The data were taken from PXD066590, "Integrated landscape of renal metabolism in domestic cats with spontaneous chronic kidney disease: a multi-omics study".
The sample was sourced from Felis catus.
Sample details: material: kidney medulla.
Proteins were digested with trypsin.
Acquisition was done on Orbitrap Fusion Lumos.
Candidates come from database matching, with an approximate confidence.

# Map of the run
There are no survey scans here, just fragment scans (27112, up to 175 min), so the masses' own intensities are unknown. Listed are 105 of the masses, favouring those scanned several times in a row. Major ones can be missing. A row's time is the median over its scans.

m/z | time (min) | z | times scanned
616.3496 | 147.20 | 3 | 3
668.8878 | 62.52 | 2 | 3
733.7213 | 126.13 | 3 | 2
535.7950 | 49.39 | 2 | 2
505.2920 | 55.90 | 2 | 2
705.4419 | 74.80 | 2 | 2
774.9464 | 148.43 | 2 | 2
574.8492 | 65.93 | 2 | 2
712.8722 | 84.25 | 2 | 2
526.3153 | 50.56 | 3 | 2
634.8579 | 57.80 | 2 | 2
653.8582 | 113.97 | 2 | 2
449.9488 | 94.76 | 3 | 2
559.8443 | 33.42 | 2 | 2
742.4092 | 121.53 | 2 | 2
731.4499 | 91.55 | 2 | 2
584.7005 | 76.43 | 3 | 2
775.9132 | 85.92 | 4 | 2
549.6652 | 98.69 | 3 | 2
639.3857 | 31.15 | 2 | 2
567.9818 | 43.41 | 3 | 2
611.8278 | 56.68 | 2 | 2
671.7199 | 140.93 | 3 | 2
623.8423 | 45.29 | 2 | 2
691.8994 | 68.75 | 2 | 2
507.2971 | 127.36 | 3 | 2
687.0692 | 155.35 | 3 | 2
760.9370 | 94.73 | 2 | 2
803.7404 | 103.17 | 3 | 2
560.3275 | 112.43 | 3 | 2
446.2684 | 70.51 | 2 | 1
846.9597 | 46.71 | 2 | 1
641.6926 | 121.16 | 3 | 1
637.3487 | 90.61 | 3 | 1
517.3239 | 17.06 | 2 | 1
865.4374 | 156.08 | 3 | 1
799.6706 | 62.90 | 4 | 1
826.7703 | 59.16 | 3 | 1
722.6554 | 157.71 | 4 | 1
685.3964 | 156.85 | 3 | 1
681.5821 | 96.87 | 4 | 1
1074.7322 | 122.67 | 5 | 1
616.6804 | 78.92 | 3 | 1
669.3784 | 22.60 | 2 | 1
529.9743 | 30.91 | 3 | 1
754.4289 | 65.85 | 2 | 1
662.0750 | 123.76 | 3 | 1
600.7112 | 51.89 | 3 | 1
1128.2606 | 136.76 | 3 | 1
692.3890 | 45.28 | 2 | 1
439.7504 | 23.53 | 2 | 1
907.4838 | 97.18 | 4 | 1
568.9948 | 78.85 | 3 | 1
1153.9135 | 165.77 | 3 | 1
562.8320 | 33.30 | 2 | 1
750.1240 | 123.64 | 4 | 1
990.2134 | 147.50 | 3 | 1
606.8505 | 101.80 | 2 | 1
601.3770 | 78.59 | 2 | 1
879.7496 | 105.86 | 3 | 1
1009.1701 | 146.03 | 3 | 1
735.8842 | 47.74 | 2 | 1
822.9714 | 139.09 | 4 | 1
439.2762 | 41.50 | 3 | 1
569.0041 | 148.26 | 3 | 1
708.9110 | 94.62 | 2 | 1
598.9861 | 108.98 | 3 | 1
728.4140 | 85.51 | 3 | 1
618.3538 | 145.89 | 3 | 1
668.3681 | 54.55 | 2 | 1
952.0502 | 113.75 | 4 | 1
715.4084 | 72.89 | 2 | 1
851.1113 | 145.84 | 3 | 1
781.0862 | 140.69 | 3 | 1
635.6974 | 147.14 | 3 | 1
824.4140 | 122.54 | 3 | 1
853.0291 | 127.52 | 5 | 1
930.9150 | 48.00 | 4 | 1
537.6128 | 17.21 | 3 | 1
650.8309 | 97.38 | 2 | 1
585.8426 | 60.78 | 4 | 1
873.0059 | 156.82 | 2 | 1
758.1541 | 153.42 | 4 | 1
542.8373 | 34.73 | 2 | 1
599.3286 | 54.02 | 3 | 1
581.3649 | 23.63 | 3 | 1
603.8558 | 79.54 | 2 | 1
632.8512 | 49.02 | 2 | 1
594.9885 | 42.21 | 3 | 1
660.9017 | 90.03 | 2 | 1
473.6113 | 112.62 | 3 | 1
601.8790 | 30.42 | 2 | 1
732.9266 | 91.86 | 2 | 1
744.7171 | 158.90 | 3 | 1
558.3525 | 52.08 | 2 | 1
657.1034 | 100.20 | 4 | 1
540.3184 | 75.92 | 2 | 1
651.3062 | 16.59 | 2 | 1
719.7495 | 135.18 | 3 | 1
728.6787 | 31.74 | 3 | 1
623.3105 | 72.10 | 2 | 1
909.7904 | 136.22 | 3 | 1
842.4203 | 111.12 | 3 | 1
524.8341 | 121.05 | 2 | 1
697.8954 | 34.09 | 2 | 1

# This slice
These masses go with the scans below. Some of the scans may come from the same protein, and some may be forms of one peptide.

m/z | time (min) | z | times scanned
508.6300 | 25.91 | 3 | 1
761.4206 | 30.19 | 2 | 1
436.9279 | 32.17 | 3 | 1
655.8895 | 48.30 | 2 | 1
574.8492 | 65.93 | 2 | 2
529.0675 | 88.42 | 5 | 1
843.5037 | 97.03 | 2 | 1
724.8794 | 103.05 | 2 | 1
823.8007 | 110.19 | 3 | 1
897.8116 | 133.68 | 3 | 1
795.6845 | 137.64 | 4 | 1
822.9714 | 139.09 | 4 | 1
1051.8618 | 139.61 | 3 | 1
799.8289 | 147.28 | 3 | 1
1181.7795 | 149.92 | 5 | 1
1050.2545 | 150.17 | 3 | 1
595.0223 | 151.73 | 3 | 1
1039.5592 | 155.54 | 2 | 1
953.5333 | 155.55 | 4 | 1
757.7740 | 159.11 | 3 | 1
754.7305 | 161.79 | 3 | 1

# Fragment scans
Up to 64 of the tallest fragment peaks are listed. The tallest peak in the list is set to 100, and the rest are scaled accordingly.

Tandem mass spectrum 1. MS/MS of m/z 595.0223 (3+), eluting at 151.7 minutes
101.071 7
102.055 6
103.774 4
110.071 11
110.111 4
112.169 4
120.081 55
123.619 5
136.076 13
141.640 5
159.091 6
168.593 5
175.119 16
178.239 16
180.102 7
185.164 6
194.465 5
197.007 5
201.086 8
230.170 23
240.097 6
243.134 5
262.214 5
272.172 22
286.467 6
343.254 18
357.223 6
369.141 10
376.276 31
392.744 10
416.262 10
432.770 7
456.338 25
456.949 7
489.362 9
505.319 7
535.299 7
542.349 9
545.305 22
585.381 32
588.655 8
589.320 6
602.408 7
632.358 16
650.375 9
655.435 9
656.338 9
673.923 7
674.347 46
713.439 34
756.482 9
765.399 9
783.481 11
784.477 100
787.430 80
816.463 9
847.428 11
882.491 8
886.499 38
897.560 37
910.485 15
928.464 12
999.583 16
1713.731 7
Proposed peptide: [TMT6plex]-LLEQALVIEEQLR (99%)
From: DNA helicase (CHD4, A0ABI7Y6I7)
What each peak is:
immonium Q	101.07
immonium E	102.06
y_1	175.12
whole tag	230.17
internal-LE	243.13
b_1	343.25
y_3	416.26
b_2	456.34
y_4	545.31
b_3	585.38
y_5-H2O	656.34
y_5	674.35
b_4	713.44
a_5	756.48
b_5	784.48
y_6	787.43
y_7	886.50
b_6	897.56
y_8	999.58

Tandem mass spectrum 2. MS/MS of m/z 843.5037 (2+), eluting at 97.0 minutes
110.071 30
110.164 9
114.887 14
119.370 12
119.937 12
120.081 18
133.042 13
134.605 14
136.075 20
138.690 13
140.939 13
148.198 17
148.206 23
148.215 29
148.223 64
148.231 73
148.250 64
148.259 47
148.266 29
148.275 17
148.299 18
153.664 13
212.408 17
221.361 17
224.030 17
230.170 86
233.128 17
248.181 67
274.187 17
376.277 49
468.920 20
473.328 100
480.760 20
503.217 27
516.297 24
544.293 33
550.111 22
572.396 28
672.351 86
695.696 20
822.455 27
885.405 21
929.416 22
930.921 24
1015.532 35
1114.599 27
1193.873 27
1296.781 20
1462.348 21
Proposed peptide: [TMT6plex]-ENAQPFVVVPK[TMT6plex] (99%)
From: Niban 1/2/3 domain-containing protein (NIBAN1, A0ABI7WMA9)
What each peak is:
immonium F	120.08
whole tag	230.17
y_1	376.28
y_2	473.33
a_3	516.30
b_3	544.29
y_3	572.40
b_4	672.35
b_7	1015.53
b_8	1114.60

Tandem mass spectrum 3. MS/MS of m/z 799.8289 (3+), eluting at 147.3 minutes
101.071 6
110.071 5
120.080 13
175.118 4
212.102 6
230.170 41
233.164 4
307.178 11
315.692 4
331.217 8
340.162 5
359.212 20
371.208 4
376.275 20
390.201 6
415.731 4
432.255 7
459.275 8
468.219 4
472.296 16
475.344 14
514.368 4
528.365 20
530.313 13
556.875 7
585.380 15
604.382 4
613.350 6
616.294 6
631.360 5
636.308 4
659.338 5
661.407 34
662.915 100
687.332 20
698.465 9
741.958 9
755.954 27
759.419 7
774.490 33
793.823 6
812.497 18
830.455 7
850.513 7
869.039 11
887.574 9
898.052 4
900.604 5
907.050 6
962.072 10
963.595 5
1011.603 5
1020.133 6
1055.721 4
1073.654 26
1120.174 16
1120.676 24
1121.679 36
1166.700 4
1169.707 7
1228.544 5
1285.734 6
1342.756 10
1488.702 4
Proposed peptide: [TMT6plex]-EILLK[TMT6plex]GPDWILGEVK[TMT6plex] (99%)
From: NADH dehydrogenase [ubiquinone] flavoprotein 1, mitochondrial (NDUFV1, A0ABI7YUI9)
What each peak is:
whole tag	230.17
a_1	331.22
b_1	359.21
y_1	376.28
b_2	472.30
y_2	475.34
b_5 2+	528.37
b_6 2+	556.88
b_3	585.38
y_3	604.38
y_4	661.41
b_8 2+	662.92
b_4	698.47
b_9 2+	755.95
y_5	774.49
precursor-H2O 3+	793.82
b_10 2+	812.50
y_11 2+	850.51
b_11 2+	869.04
y_6	887.57
y_12-H2O 2+	898.05
y_12 2+	907.05
b_13 2+	962.07
y_13 2+	963.60
b_14 2+	1011.60
y_14 2+	1020.13
b_5	1055.72
y_7	1073.65
y_9	1285.73
y_10	1342.76

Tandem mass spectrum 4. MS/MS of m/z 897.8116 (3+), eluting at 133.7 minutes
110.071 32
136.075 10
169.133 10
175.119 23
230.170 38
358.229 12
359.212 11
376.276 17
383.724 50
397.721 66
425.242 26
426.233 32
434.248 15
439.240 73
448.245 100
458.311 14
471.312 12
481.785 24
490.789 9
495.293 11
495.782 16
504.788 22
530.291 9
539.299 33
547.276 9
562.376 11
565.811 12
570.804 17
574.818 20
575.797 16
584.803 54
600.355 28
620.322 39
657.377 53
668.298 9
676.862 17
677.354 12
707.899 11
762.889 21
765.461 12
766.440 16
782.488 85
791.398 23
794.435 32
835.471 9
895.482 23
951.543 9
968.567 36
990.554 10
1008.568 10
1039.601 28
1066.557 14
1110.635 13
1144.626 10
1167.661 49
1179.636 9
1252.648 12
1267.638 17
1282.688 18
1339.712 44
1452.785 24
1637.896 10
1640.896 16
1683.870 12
Proposed peptide: [TMT6plex]-QIEGHTIC[Carbamidomethyl]ALGDGAAWPVQGLIR (99%)
From: NADH dehydrogenase [ubiquinone] flavoprotein 1, mitochondrial (NDUFV1, A0ABI7YUI9)
What each peak is:
immonium H	110.07
y_1	175.12
whole tag	230.17
b_1	358.23
b_5 2+	397.72
b_6-H2O 2+	439.24
b_6 2+	448.25
y_4	458.31
b_2	471.31
internal-PVQGL	495.29
b_7-H2O 2+	495.78
b_7 2+	504.79
b_8-H2O 2+	575.80
b_8 2+	584.80
b_3	600.36
b_9 2+	620.32
b_4	657.38
b_10 2+	676.86
b_12 2+	762.89
y_7-NH3	765.46
a_5	766.44
y_7	782.49
b_13 2+	791.40
b_5	794.44
b_6	895.48
y_8-NH3	951.54
y_8	968.57
b_7-H2O	990.55
b_7	1008.57
y_9	1039.60
y_10	1110.64
y_11	1167.66
y_12	1282.69
y_13	1339.71
y_14	1452.79
y_16	1683.87

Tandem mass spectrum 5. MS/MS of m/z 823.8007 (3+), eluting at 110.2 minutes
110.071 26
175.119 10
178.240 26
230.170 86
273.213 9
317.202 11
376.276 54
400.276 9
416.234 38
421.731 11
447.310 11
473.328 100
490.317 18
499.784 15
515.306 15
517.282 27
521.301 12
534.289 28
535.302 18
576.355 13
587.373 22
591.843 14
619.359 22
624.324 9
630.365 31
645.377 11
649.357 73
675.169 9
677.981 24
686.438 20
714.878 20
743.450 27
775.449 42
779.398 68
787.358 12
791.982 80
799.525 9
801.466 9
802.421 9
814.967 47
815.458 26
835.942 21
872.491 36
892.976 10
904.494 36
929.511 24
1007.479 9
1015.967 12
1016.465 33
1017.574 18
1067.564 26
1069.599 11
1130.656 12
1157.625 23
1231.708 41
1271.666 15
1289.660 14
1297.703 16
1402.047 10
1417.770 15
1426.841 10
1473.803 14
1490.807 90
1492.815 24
Proposed peptide: [TMT6plex]-RLQEQNAIDMEIIVNPK[TMT6plex] (99%)
From: UTP--glucose-1-phosphate uridylyltransferase (UGP2, A0ABI7VS35)
What each peak is:
whole tag	230.17
y_1	376.28
y_2	473.33
b_6 2+	499.78
b_7 2+	535.30
y_3	587.37
b_8 2+	591.84
b_9 2+	649.36
y_4	686.44
b_10 2+	714.88
b_11 2+	779.40
y_5	799.53
b_12 2+	835.94
b_7	1069.60
b_9	1297.70

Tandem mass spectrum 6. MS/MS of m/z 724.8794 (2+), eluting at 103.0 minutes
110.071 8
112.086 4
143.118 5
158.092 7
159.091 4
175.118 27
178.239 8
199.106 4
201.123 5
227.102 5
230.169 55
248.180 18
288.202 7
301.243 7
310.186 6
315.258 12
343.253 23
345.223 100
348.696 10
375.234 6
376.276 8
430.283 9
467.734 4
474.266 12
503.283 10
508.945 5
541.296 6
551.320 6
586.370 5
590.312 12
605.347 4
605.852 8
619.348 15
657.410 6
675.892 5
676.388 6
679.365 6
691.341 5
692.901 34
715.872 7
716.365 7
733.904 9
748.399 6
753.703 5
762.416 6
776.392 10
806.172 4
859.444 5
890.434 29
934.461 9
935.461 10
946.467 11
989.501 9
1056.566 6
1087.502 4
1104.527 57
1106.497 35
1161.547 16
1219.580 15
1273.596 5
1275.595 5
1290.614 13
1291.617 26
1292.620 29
Proposed peptide: [TMT6plex]-IC[Carbamidomethyl]SWNVDGLR (99%)
From: DNA-(apurinic or apyrimidinic site) endonuclease (APEX1, A0ABI7XEN7)
What each peak is:
immonium R-NH3	112.09
y_1-NH3	158.09
immonium W	159.09
y_1	175.12
whole tag	230.17
y_2	288.20
a_1	315.26
b_1	343.25
y_3	345.22
b_2	503.28
b_3	590.31
precursor-H2O 2+	715.87
precursor-NH3 2+	716.37
a_4	748.40
b_4	776.39
y_7	859.44
b_5	890.43
y_8	946.47
b_6	989.50
b_7-NH3	1087.50
b_7	1104.53
y_9	1106.50
b_8	1161.55

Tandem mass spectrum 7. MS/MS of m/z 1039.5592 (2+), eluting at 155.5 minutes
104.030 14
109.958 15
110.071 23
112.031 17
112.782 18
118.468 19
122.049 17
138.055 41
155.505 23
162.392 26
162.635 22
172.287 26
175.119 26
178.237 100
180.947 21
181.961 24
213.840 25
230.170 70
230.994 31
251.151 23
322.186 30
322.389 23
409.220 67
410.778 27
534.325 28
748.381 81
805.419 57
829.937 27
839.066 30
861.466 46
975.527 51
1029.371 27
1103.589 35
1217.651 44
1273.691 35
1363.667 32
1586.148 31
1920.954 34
Proposed peptide: [TMT6plex]-QGFGELLEAVPLADSFR (90%)
From: DNA-(apurinic or apyrimidinic site) endonuclease (APEX1, A0ABI7XEN7)
What each peak is:
y_1	175.12
whole tag	230.17
y_2	322.19
y_3	409.22
a_3	534.33
b_5	748.38
y_7	805.42
b_6	861.47
y_9	975.53
b_8	1103.59
y_11	1217.65
b_10	1273.69

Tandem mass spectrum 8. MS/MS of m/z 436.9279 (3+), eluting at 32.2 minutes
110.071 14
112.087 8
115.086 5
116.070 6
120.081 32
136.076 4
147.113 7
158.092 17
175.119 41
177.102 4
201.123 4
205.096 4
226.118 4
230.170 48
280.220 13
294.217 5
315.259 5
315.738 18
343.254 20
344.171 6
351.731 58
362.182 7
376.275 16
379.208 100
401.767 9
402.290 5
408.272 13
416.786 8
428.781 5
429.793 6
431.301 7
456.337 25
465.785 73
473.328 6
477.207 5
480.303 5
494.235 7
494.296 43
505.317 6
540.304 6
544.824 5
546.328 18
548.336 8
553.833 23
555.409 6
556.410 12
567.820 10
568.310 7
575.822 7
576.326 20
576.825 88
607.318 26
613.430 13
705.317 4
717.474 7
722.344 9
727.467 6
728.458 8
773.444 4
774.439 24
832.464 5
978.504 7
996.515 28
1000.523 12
Proposed peptide: [TMT6plex]-K[TMT6plex]DLDGFR (99%)
From: UTP--glucose-1-phosphate uridylyltransferase (UGP2, A0ABI7VS35)
What each peak is:
immonium R-NH3	112.09
immonium F	120.08
y_1-NH3	158.09
y_1	175.12
internal-GF-CO	177.10
internal-GF	205.10
whole tag	230.17
b_1 2+	294.22
b_2 2+	351.73
y_3-NH3	362.18
y_3	379.21
b_3 2+	408.27
b_4 2+	465.79
y_4-NH3	477.21
y_4	494.24
b_5 2+	494.30
y_5	607.32
y_6-NH3	705.32
y_6	722.34

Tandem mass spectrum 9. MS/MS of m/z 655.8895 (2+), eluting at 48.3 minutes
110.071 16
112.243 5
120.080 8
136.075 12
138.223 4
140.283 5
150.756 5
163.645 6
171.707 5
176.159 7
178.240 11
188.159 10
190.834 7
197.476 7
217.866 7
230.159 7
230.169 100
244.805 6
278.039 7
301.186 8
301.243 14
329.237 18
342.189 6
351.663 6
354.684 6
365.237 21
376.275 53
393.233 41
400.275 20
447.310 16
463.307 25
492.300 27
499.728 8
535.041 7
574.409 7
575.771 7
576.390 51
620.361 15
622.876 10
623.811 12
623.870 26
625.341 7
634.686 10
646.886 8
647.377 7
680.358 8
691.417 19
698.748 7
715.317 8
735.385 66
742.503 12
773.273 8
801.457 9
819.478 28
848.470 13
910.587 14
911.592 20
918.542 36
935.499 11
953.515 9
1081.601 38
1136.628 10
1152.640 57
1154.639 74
Proposed peptide: [TMT6plex]-YVQDLSK[TMT6plex] (99%)
From: UTP--glucose-1-phosphate uridylyltransferase (UGP2, A0ABI7VS35)
What each peak is:
immonium Y	136.08
whole tag	230.17
a_1	365.24
y_1	376.28
b_1	393.23
y_2	463.31
b_2	492.30
y_3	576.39
b_3	620.36
precursor-H2O 2+	646.89
precursor-NH3 2+	647.38
y_4	691.42
b_4	735.39
y_5-H2O	801.46
y_5	819.48
b_5	848.47
y_6	918.54
b_6	935.50

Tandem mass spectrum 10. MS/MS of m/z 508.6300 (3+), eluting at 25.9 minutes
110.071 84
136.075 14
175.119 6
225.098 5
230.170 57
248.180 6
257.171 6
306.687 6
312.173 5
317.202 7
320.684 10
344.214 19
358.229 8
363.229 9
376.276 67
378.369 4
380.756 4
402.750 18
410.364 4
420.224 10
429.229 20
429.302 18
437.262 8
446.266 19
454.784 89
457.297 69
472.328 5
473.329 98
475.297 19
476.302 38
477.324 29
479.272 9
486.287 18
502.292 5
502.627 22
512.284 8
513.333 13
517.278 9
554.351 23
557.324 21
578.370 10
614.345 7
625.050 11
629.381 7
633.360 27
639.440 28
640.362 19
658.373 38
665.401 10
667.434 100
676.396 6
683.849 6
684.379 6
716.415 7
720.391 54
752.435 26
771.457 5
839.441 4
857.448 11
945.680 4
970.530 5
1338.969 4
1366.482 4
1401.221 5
Proposed peptide: [TMT6plex]-NIPIHSC[Carbamidomethyl]PK[TMT6plex] (99%)
From: Optineurin (OPTN, A0ABI7XJT6)
What each peak is:
immonium H	110.07
internal-HS	225.10
whole tag	230.17
b_1	344.21
y_1	376.28
b_5 2+	402.75
y_5-H2O 2+	420.22
y_5 2+	429.23
a_2	429.30
b_6-H2O 2+	437.26
b_6 2+	446.27
b_2	457.30
y_2	473.33
precursor-H2O 3+	502.63
b_7-H2O 2+	517.28
b_3	554.35
y_3	633.36
a_4	639.44
b_4	667.43
y_4	720.39
y_5-H2O	839.44
y_5	857.45
y_6	970.53

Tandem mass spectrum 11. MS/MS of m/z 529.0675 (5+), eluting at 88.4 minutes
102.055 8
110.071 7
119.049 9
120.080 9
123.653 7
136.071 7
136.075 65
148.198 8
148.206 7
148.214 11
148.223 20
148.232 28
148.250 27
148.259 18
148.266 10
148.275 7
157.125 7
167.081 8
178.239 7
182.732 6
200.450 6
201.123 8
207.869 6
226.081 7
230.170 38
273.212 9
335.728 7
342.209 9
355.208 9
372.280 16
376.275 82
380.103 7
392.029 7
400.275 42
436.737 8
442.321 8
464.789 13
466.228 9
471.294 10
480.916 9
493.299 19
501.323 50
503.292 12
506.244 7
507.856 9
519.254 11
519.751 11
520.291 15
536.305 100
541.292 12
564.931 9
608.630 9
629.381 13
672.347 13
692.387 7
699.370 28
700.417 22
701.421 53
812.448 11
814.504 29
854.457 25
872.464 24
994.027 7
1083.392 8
Proposed peptide: none found

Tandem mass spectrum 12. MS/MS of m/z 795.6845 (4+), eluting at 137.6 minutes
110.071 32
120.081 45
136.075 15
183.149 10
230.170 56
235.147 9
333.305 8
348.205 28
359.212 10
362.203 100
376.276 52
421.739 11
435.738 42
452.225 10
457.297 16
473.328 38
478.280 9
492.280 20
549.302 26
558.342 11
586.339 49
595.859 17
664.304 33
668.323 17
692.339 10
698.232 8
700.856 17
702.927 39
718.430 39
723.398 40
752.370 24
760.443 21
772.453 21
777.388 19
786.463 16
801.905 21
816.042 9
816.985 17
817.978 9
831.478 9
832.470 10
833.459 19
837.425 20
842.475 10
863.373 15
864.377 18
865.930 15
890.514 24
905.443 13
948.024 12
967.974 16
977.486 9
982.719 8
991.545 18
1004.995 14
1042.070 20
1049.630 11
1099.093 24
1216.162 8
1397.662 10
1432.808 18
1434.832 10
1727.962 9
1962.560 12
Proposed peptide: [TMT6plex]-LNEHFLNTSDFLDTIK[TMT6plex]N[Deamidated]NLDK[TMT6plex] (98%)
From: Isocitrate dehydrogenase [NADP] (IDH2, A0ABI7YM89)
What each peak is:
immonium H	110.07
immonium F	120.08
whole tag	230.17
b_4 2+	362.20
y_1	376.28
b_5 2+	435.74
b_2	457.30
b_6 2+	492.28
b_7 2+	549.30
a_3	558.34
b_3	586.34
y_6 2+	595.86
b_10-NH3 2+	692.34
b_10 2+	700.86
y_8 2+	702.93
y_4	718.43
b_4	723.40
y_9 2+	760.44
y_10 2+	816.99
y_5	833.46
y_11 2+	890.51
y_12 2+	948.02
y_13 2+	991.55
y_14 2+	1042.07
y_15 2+	1099.09

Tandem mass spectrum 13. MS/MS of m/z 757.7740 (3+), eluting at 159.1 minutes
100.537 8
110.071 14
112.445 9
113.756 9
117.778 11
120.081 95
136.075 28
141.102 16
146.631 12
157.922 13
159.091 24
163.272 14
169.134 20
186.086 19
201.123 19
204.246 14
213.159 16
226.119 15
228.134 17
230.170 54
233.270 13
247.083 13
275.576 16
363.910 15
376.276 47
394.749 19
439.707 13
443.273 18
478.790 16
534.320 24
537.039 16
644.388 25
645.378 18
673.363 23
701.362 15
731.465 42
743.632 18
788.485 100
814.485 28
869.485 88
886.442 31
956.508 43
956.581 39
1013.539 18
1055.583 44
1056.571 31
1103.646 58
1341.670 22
Proposed peptide: [TMT6plex]-QFLLGPAFLVSPVLEANAR (90%)
From: P-type domain-containing protein (MGAM, A0ABI7Z024)
What each peak is:
immonium F	120.08
internal-AN	186.09
internal-LV	213.16
internal-GPA	226.12
whole tag	230.17
y_6	673.36
b_4	731.47
b_5	788.49
y_8	869.49
y_9	956.51
b_7	956.58
y_10	1055.58
b_8	1103.65

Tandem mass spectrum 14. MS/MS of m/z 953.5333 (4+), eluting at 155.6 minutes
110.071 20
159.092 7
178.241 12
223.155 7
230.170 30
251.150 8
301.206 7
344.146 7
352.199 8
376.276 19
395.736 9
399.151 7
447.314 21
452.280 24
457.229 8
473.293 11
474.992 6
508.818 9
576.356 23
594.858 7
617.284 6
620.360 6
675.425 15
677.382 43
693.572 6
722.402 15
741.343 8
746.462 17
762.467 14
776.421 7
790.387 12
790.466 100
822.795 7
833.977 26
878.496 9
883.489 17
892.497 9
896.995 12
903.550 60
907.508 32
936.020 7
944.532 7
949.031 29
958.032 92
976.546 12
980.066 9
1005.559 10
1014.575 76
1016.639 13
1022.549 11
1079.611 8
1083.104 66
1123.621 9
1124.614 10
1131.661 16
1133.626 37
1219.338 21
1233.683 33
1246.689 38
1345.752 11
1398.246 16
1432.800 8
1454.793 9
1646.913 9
Proposed peptide: [TMT6plex]-AATFGLILDDVSLTHLTFGK[TMT6plex]EFTEAVEAK[TMT6plex] (99%)
From: Prohibitin (PHB, A8WA76)
What each peak is:
immonium H	110.07
internal-HL-CO	223.16
whole tag	230.17
internal-HL	251.15
b_1	301.21
internal-LDD	344.15
internal-LTH	352.20
y_1	376.28
y_2	447.31
internal-ILDD	457.23
b_3	473.29
y_3	576.36
b_4	620.36
y_4	675.43
b_5	677.38
y_15 3+	722.40
y_5	746.46
a_6	762.47
b_6	790.47
y_18 3+	822.80
y_11 2+	833.98
b_15-H2O 2+	883.49
b_15 2+	892.50
b_7	903.55
y_12 2+	907.51
b_16 2+	949.03
y_13 2+	958.03
y_7	976.55
y_14-H2O 2+	1005.56
y_14 2+	1014.58
b_8	1016.64
b_24 3+	1022.55
y_15 2+	1083.10
y_8	1123.62
y_16-H2O 2+	1124.61
b_9	1131.66
y_16 2+	1133.63
y_18 2+	1233.68
b_10	1246.69
b_11	1345.75
y_21 2+	1398.25
b_12	1432.80
y_22 2+	1454.79
b_14	1646.91

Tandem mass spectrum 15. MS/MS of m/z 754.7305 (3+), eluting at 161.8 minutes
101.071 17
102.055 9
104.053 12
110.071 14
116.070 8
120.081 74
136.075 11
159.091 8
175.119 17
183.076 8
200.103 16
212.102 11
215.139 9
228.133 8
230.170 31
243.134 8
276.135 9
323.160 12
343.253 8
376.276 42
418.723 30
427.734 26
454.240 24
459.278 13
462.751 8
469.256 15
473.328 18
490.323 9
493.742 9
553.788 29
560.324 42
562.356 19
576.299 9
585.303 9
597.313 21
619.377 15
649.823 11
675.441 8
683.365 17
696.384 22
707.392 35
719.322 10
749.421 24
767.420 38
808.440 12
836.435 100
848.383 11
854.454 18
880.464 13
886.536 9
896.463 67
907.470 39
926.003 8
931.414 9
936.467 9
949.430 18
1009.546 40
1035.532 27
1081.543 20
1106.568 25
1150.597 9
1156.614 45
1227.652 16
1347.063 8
Proposed peptide: [TMT6plex]-QTTFEAQAFLEAVQFFR (99%)
From: Niban 1/2/3 domain-containing protein (NIBAN1, A0ABI7WMA9)
What each peak is:
immonium Q	101.07
immonium E	102.06
immonium F	120.08
y_1	175.12
internal-AQ	200.10
internal-LE-CO	215.14
internal-VQ	228.13
whole tag	230.17
internal-LE	243.13
internal-QF	276.14
b_2	459.28
y_3	469.26
b_3	560.32
y_4	597.31
y_5	696.38
b_4	707.39
y_6	767.42
a_5	808.44
b_5	836.44
y_7	896.46
b_6	907.47
y_8	1009.55
b_7	1035.53
b_8	1106.57
y_9	1156.61
y_10	1227.65

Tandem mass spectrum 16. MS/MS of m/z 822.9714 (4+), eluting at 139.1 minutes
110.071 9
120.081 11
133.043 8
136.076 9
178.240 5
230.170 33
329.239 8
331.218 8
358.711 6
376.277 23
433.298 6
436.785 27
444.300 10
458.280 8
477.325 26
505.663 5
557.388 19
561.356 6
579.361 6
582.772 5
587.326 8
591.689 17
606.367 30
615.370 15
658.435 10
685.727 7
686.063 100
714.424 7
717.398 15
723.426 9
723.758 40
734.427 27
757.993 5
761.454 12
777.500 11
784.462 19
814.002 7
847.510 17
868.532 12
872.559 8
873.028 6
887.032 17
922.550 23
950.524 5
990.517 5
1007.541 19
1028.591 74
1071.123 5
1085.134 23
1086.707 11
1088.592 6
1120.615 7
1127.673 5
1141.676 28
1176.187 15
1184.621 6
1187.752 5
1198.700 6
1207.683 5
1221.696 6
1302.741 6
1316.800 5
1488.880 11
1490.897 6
Proposed peptide: [TMT6plex]-K[TMT6plex]GLDWVK[TMT6plex]EEAPDILC[Carbamidomethyl]LQETK[TMT6plex] (99%)
From: DNA-(apurinic or apyrimidinic site) endonuclease (APEX1, A0ABI7XEN7)
What each peak is:
immonium C(cam)	133.04
whole tag	230.17
y_4-H2O 2+	358.71
y_1	376.28
b_4 2+	436.79
y_2	477.33
b_7 3+	505.66
b_6 2+	579.36
b_9 3+	591.69
y_3	606.37
b_10 3+	615.37
b_12 3+	686.06
y_4-NH3	717.40
b_13 3+	723.76
y_4	734.43
b_7 2+	757.99
b_14 3+	761.45
b_8-NH3 2+	814.00
y_5	847.51
b_4	872.56
b_9 2+	887.03
b_10 2+	922.55
y_6-NH3	990.52
y_6	1007.54
b_12 2+	1028.59
b_13 2+	1085.13
b_14 2+	1141.68
b_15 2+	1221.70

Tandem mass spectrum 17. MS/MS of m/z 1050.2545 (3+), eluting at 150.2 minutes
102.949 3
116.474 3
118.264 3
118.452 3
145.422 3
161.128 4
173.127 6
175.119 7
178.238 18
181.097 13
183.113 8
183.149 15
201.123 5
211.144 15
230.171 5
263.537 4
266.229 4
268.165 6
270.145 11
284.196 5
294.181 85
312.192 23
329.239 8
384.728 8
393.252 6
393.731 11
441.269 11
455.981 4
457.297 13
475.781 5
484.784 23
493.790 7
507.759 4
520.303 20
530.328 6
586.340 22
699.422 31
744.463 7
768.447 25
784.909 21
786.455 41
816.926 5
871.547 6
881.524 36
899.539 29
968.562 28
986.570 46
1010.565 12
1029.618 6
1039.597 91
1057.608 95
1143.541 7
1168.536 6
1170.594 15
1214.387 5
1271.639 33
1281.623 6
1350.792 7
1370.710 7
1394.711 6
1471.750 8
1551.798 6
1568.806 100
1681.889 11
Proposed peptide: [TMT6plex]-VQELSLSAPLTVLPTVTC[Carbamidomethyl]EHTIEILR (99%)
From: Cystathionine beta-synthase (CBS, A0ABI7ZK01)
What each peak is:
internal-LS-CO	173.13
y_1	175.12
internal-LS-H2O	183.11
internal-PL-CO	183.15
internal-LS	201.12
internal-PL	211.14
whole tag	230.17
internal-PLT-H2O	294.18
internal-PLT	312.19
b_1	329.24
b_2	457.30
y_4	530.33
b_3	586.34
b_4	699.42
y_6	744.46
b_5-H2O	768.45
y_13 2+	784.91
b_5	786.46
a_6	871.55
y_7	881.52
b_6	899.54
b_7-H2O	968.56
b_7	986.57
y_8	1010.57
a_8	1029.62
b_8-H2O	1039.60
b_8	1057.61
y_9	1170.59
y_10	1271.64
b_11-H2O	1350.79
y_11	1370.71
y_12	1471.75
y_13	1568.81
y_14	1681.89

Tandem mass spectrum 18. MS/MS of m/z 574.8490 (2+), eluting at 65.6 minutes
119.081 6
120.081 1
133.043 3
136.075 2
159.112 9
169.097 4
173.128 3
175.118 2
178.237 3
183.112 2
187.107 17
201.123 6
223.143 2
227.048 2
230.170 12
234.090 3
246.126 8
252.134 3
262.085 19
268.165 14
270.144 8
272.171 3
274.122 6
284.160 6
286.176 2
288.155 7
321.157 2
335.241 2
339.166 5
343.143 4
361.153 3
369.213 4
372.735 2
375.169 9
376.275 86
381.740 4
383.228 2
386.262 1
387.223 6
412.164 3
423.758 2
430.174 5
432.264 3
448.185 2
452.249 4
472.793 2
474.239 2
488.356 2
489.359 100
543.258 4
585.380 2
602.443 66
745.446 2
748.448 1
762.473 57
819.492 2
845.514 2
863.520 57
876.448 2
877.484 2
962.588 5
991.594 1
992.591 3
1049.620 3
Proposed peptide: VSVTC[Carbamidomethyl]LIK[TMT6plex] (99%)
From: IgG constant region (A0A291NHF4)
What each peak is:
immonium C(cam)	133.04
a_2	159.11
b_2-H2O	169.10
internal-VT-CO	173.13
internal-VT-H2O	183.11
b_2	187.11
internal-VT	201.12
whole tag	230.17
internal-TC[Carbamidomethyl]-CO	234.09
internal-C[Carbamidomethyl]L-CO	246.13
internal-TC[Carbamidomethyl]	262.09
b_3-H2O	268.17
internal-SVT-H2O	270.14
internal-C[Carbamidomethyl]L	274.12
b_3	286.18
internal-SVT	288.16
internal-VTC[Carbamidomethyl]-H2O	343.14
internal-VTC[Carbamidomethyl]	361.15
b_4-H2O	369.21
internal-TC[Carbamidomethyl]L	375.17
y_1	376.28
y_4 2+	381.74
b_4	387.22
y_5 2+	432.26
internal-SVTC[Carbamidomethyl]	448.19
y_6-H2O 2+	472.79
internal-VTC[Carbamidomethyl]L	474.24
y_2	489.36
y_3	602.44
y_4-NH3	745.45
y_4	762.47
y_5-H2O	845.51
y_5	863.52
y_6	962.59
y_7	1049.62

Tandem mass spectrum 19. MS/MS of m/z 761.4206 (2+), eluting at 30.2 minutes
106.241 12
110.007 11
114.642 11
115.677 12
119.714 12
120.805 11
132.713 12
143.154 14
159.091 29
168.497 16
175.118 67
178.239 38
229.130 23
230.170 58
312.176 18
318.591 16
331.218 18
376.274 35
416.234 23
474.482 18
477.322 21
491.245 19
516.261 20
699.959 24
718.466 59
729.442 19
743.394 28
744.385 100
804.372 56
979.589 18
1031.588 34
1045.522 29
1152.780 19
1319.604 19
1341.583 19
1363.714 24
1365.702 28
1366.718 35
Proposed peptide: [TMT6plex]-TC[Carbamidomethyl]PTDLQTK[TMT6plex] (99%)
From: 3'(2'),5'-bisphosphate nucleotidase 1 (BPNT1, A0ABI7W311)
What each peak is:
whole tag	230.17
b_1	331.22
y_1	376.27
y_2	477.32
b_2	491.25
y_4	718.47
b_5	804.37
y_7	1031.59
b_7	1045.52

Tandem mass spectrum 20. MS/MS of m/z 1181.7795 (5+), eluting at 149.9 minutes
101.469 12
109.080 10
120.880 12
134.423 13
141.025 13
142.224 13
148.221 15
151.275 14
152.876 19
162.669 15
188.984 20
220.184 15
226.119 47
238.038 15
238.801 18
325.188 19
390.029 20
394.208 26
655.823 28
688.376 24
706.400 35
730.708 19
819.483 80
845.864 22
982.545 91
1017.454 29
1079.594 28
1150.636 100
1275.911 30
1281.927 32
Proposed peptide: unknown

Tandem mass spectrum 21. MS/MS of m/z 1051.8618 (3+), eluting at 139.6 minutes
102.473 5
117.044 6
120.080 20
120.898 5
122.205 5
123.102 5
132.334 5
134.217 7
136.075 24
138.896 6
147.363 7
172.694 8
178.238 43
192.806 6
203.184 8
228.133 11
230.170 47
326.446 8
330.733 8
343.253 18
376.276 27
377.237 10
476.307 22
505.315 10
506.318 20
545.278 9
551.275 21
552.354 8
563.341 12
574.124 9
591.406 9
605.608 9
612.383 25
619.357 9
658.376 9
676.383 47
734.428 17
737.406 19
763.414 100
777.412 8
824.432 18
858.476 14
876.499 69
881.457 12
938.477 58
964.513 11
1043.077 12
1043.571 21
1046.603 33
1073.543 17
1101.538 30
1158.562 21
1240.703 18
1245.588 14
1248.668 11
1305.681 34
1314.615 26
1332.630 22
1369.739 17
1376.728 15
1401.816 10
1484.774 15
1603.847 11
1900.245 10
Proposed peptide: [TMT6plex]-FVSSSSGGYGSSFAGGLAGSDGLLSGNEK[TMT6plex] (99%)
From: IF rod domain-containing protein (KRT19, A0ABI7Z384)
What each peak is:
immonium F	120.08
immonium Y	136.08
internal-GGL	228.13
whole tag	230.17
y_1	376.28
b_1	377.24
b_2	476.31
y_2	505.32
b_3	563.34
y_3	619.36
y_4-H2O	658.38
y_4	676.38
b_5	737.41
y_5	763.41
b_6	824.43
y_6-H2O	858.48
y_6	876.50
b_7	881.46
b_8	938.48
y_8	1046.60
a_9	1073.54
b_9	1101.54
b_10	1158.56
b_11	1245.59
y_10	1248.67
y_11	1305.68
b_12-H2O	1314.62
b_12	1332.63
y_12	1376.73
y_15	1603.85

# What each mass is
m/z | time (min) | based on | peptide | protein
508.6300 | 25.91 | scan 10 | [TMT6plex]-NIPIHSC[Carbamidomethyl]PK[TMT6plex] | OPTN
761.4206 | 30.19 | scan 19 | [TMT6plex]-TC[Carbamidomethyl]PTDLQTK[TMT6plex] | BPNT1
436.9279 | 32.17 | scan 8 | [TMT6plex]-K[TMT6plex]DLDGFR | UGP2
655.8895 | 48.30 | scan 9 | [TMT6plex]-YVQDLSK[TMT6plex] | UGP2
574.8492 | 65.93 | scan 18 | VSVTC[Carbamidomethyl]LIK[TMT6plex] | IgG constant region (A0A291NHF4)
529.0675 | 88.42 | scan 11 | unknown | -
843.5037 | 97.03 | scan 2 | [TMT6plex]-ENAQPFVVVPK[TMT6plex] | NIBAN1
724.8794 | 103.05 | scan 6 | [TMT6plex]-IC[Carbamidomethyl]SWNVDGLR | APEX1
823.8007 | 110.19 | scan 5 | [TMT6plex]-RLQEQNAIDMEIIVNPK[TMT6plex] | UGP2
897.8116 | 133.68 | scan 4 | [TMT6plex]-QIEGHTIC[Carbamidomethyl]ALGDGAAWPVQGLIR | NDUFV1
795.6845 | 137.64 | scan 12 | [TMT6plex]-LNEHFLNTSDFLDTIK[TMT6plex]N[Deamidated]NLDK[TMT6plex] | IDH2
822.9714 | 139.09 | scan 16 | [TMT6plex]-K[TMT6plex]GLDWVK[TMT6plex]EEAPDILC[Carbamidomethyl]LQETK[TMT6plex] | APEX1
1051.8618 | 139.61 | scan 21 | [TMT6plex]-FVSSSSGGYGSSFAGGLAGSDGLLSGNEK[TMT6plex] | KRT19
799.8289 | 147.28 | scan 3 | [TMT6plex]-EILLK[TMT6plex]GPDWILGEVK[TMT6plex] | NDUFV1
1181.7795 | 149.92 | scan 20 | unknown | -
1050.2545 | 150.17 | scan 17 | [TMT6plex]-VQELSLSAPLTVLPTVTC[Carbamidomethyl]EHTIEILR | CBS
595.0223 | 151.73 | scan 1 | [TMT6plex]-LLEQALVIEEQLR | CHD4
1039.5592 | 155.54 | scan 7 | [TMT6plex]-QGFGELLEAVPLADSFR | APEX1
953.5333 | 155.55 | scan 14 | [TMT6plex]-AATFGLILDDVSLTHLTFGK[TMT6plex]EFTEAVEAK[TMT6plex] | PHB
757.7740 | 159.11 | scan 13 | [TMT6plex]-QFLLGPAFLVSPVLEANAR | MGAM
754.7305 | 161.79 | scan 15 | [TMT6plex]-QTTFEAQAFLEAVQFFR | NIBAN1

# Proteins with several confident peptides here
- Scans 2 and 15: 2 peptides of Niban 1/2/3 domain-containing protein (NIBAN1, A0ABI7WMA9). These scans cover residues 150-160 and 205-221 of its 930 residues.
- Scans 3 and 4: 2 peptides of NADH dehydrogenase [ubiquinone] flavoprotein 1, mitochondrial (NDUFV1, A0ABI7YUI9). These scans cover residues 67-81 and 418-440 of its 464 residues.
- Scans 5, 8 and 9: 3 peptides of UTP--glucose-1-phosphate uridylyltransferase (UGP2, A0ABI7VS35). These scans cover residues 4-10, 53-59 and 341-357 of its 508 residues.
- Scans 6, 7 and 16: 3 peptides of DNA-(apurinic or apyrimidinic site) endonuclease (APEX1, A0ABI7XEN7). These scans cover residues 178-187, 193-212 and 352-368 of its 432 residues.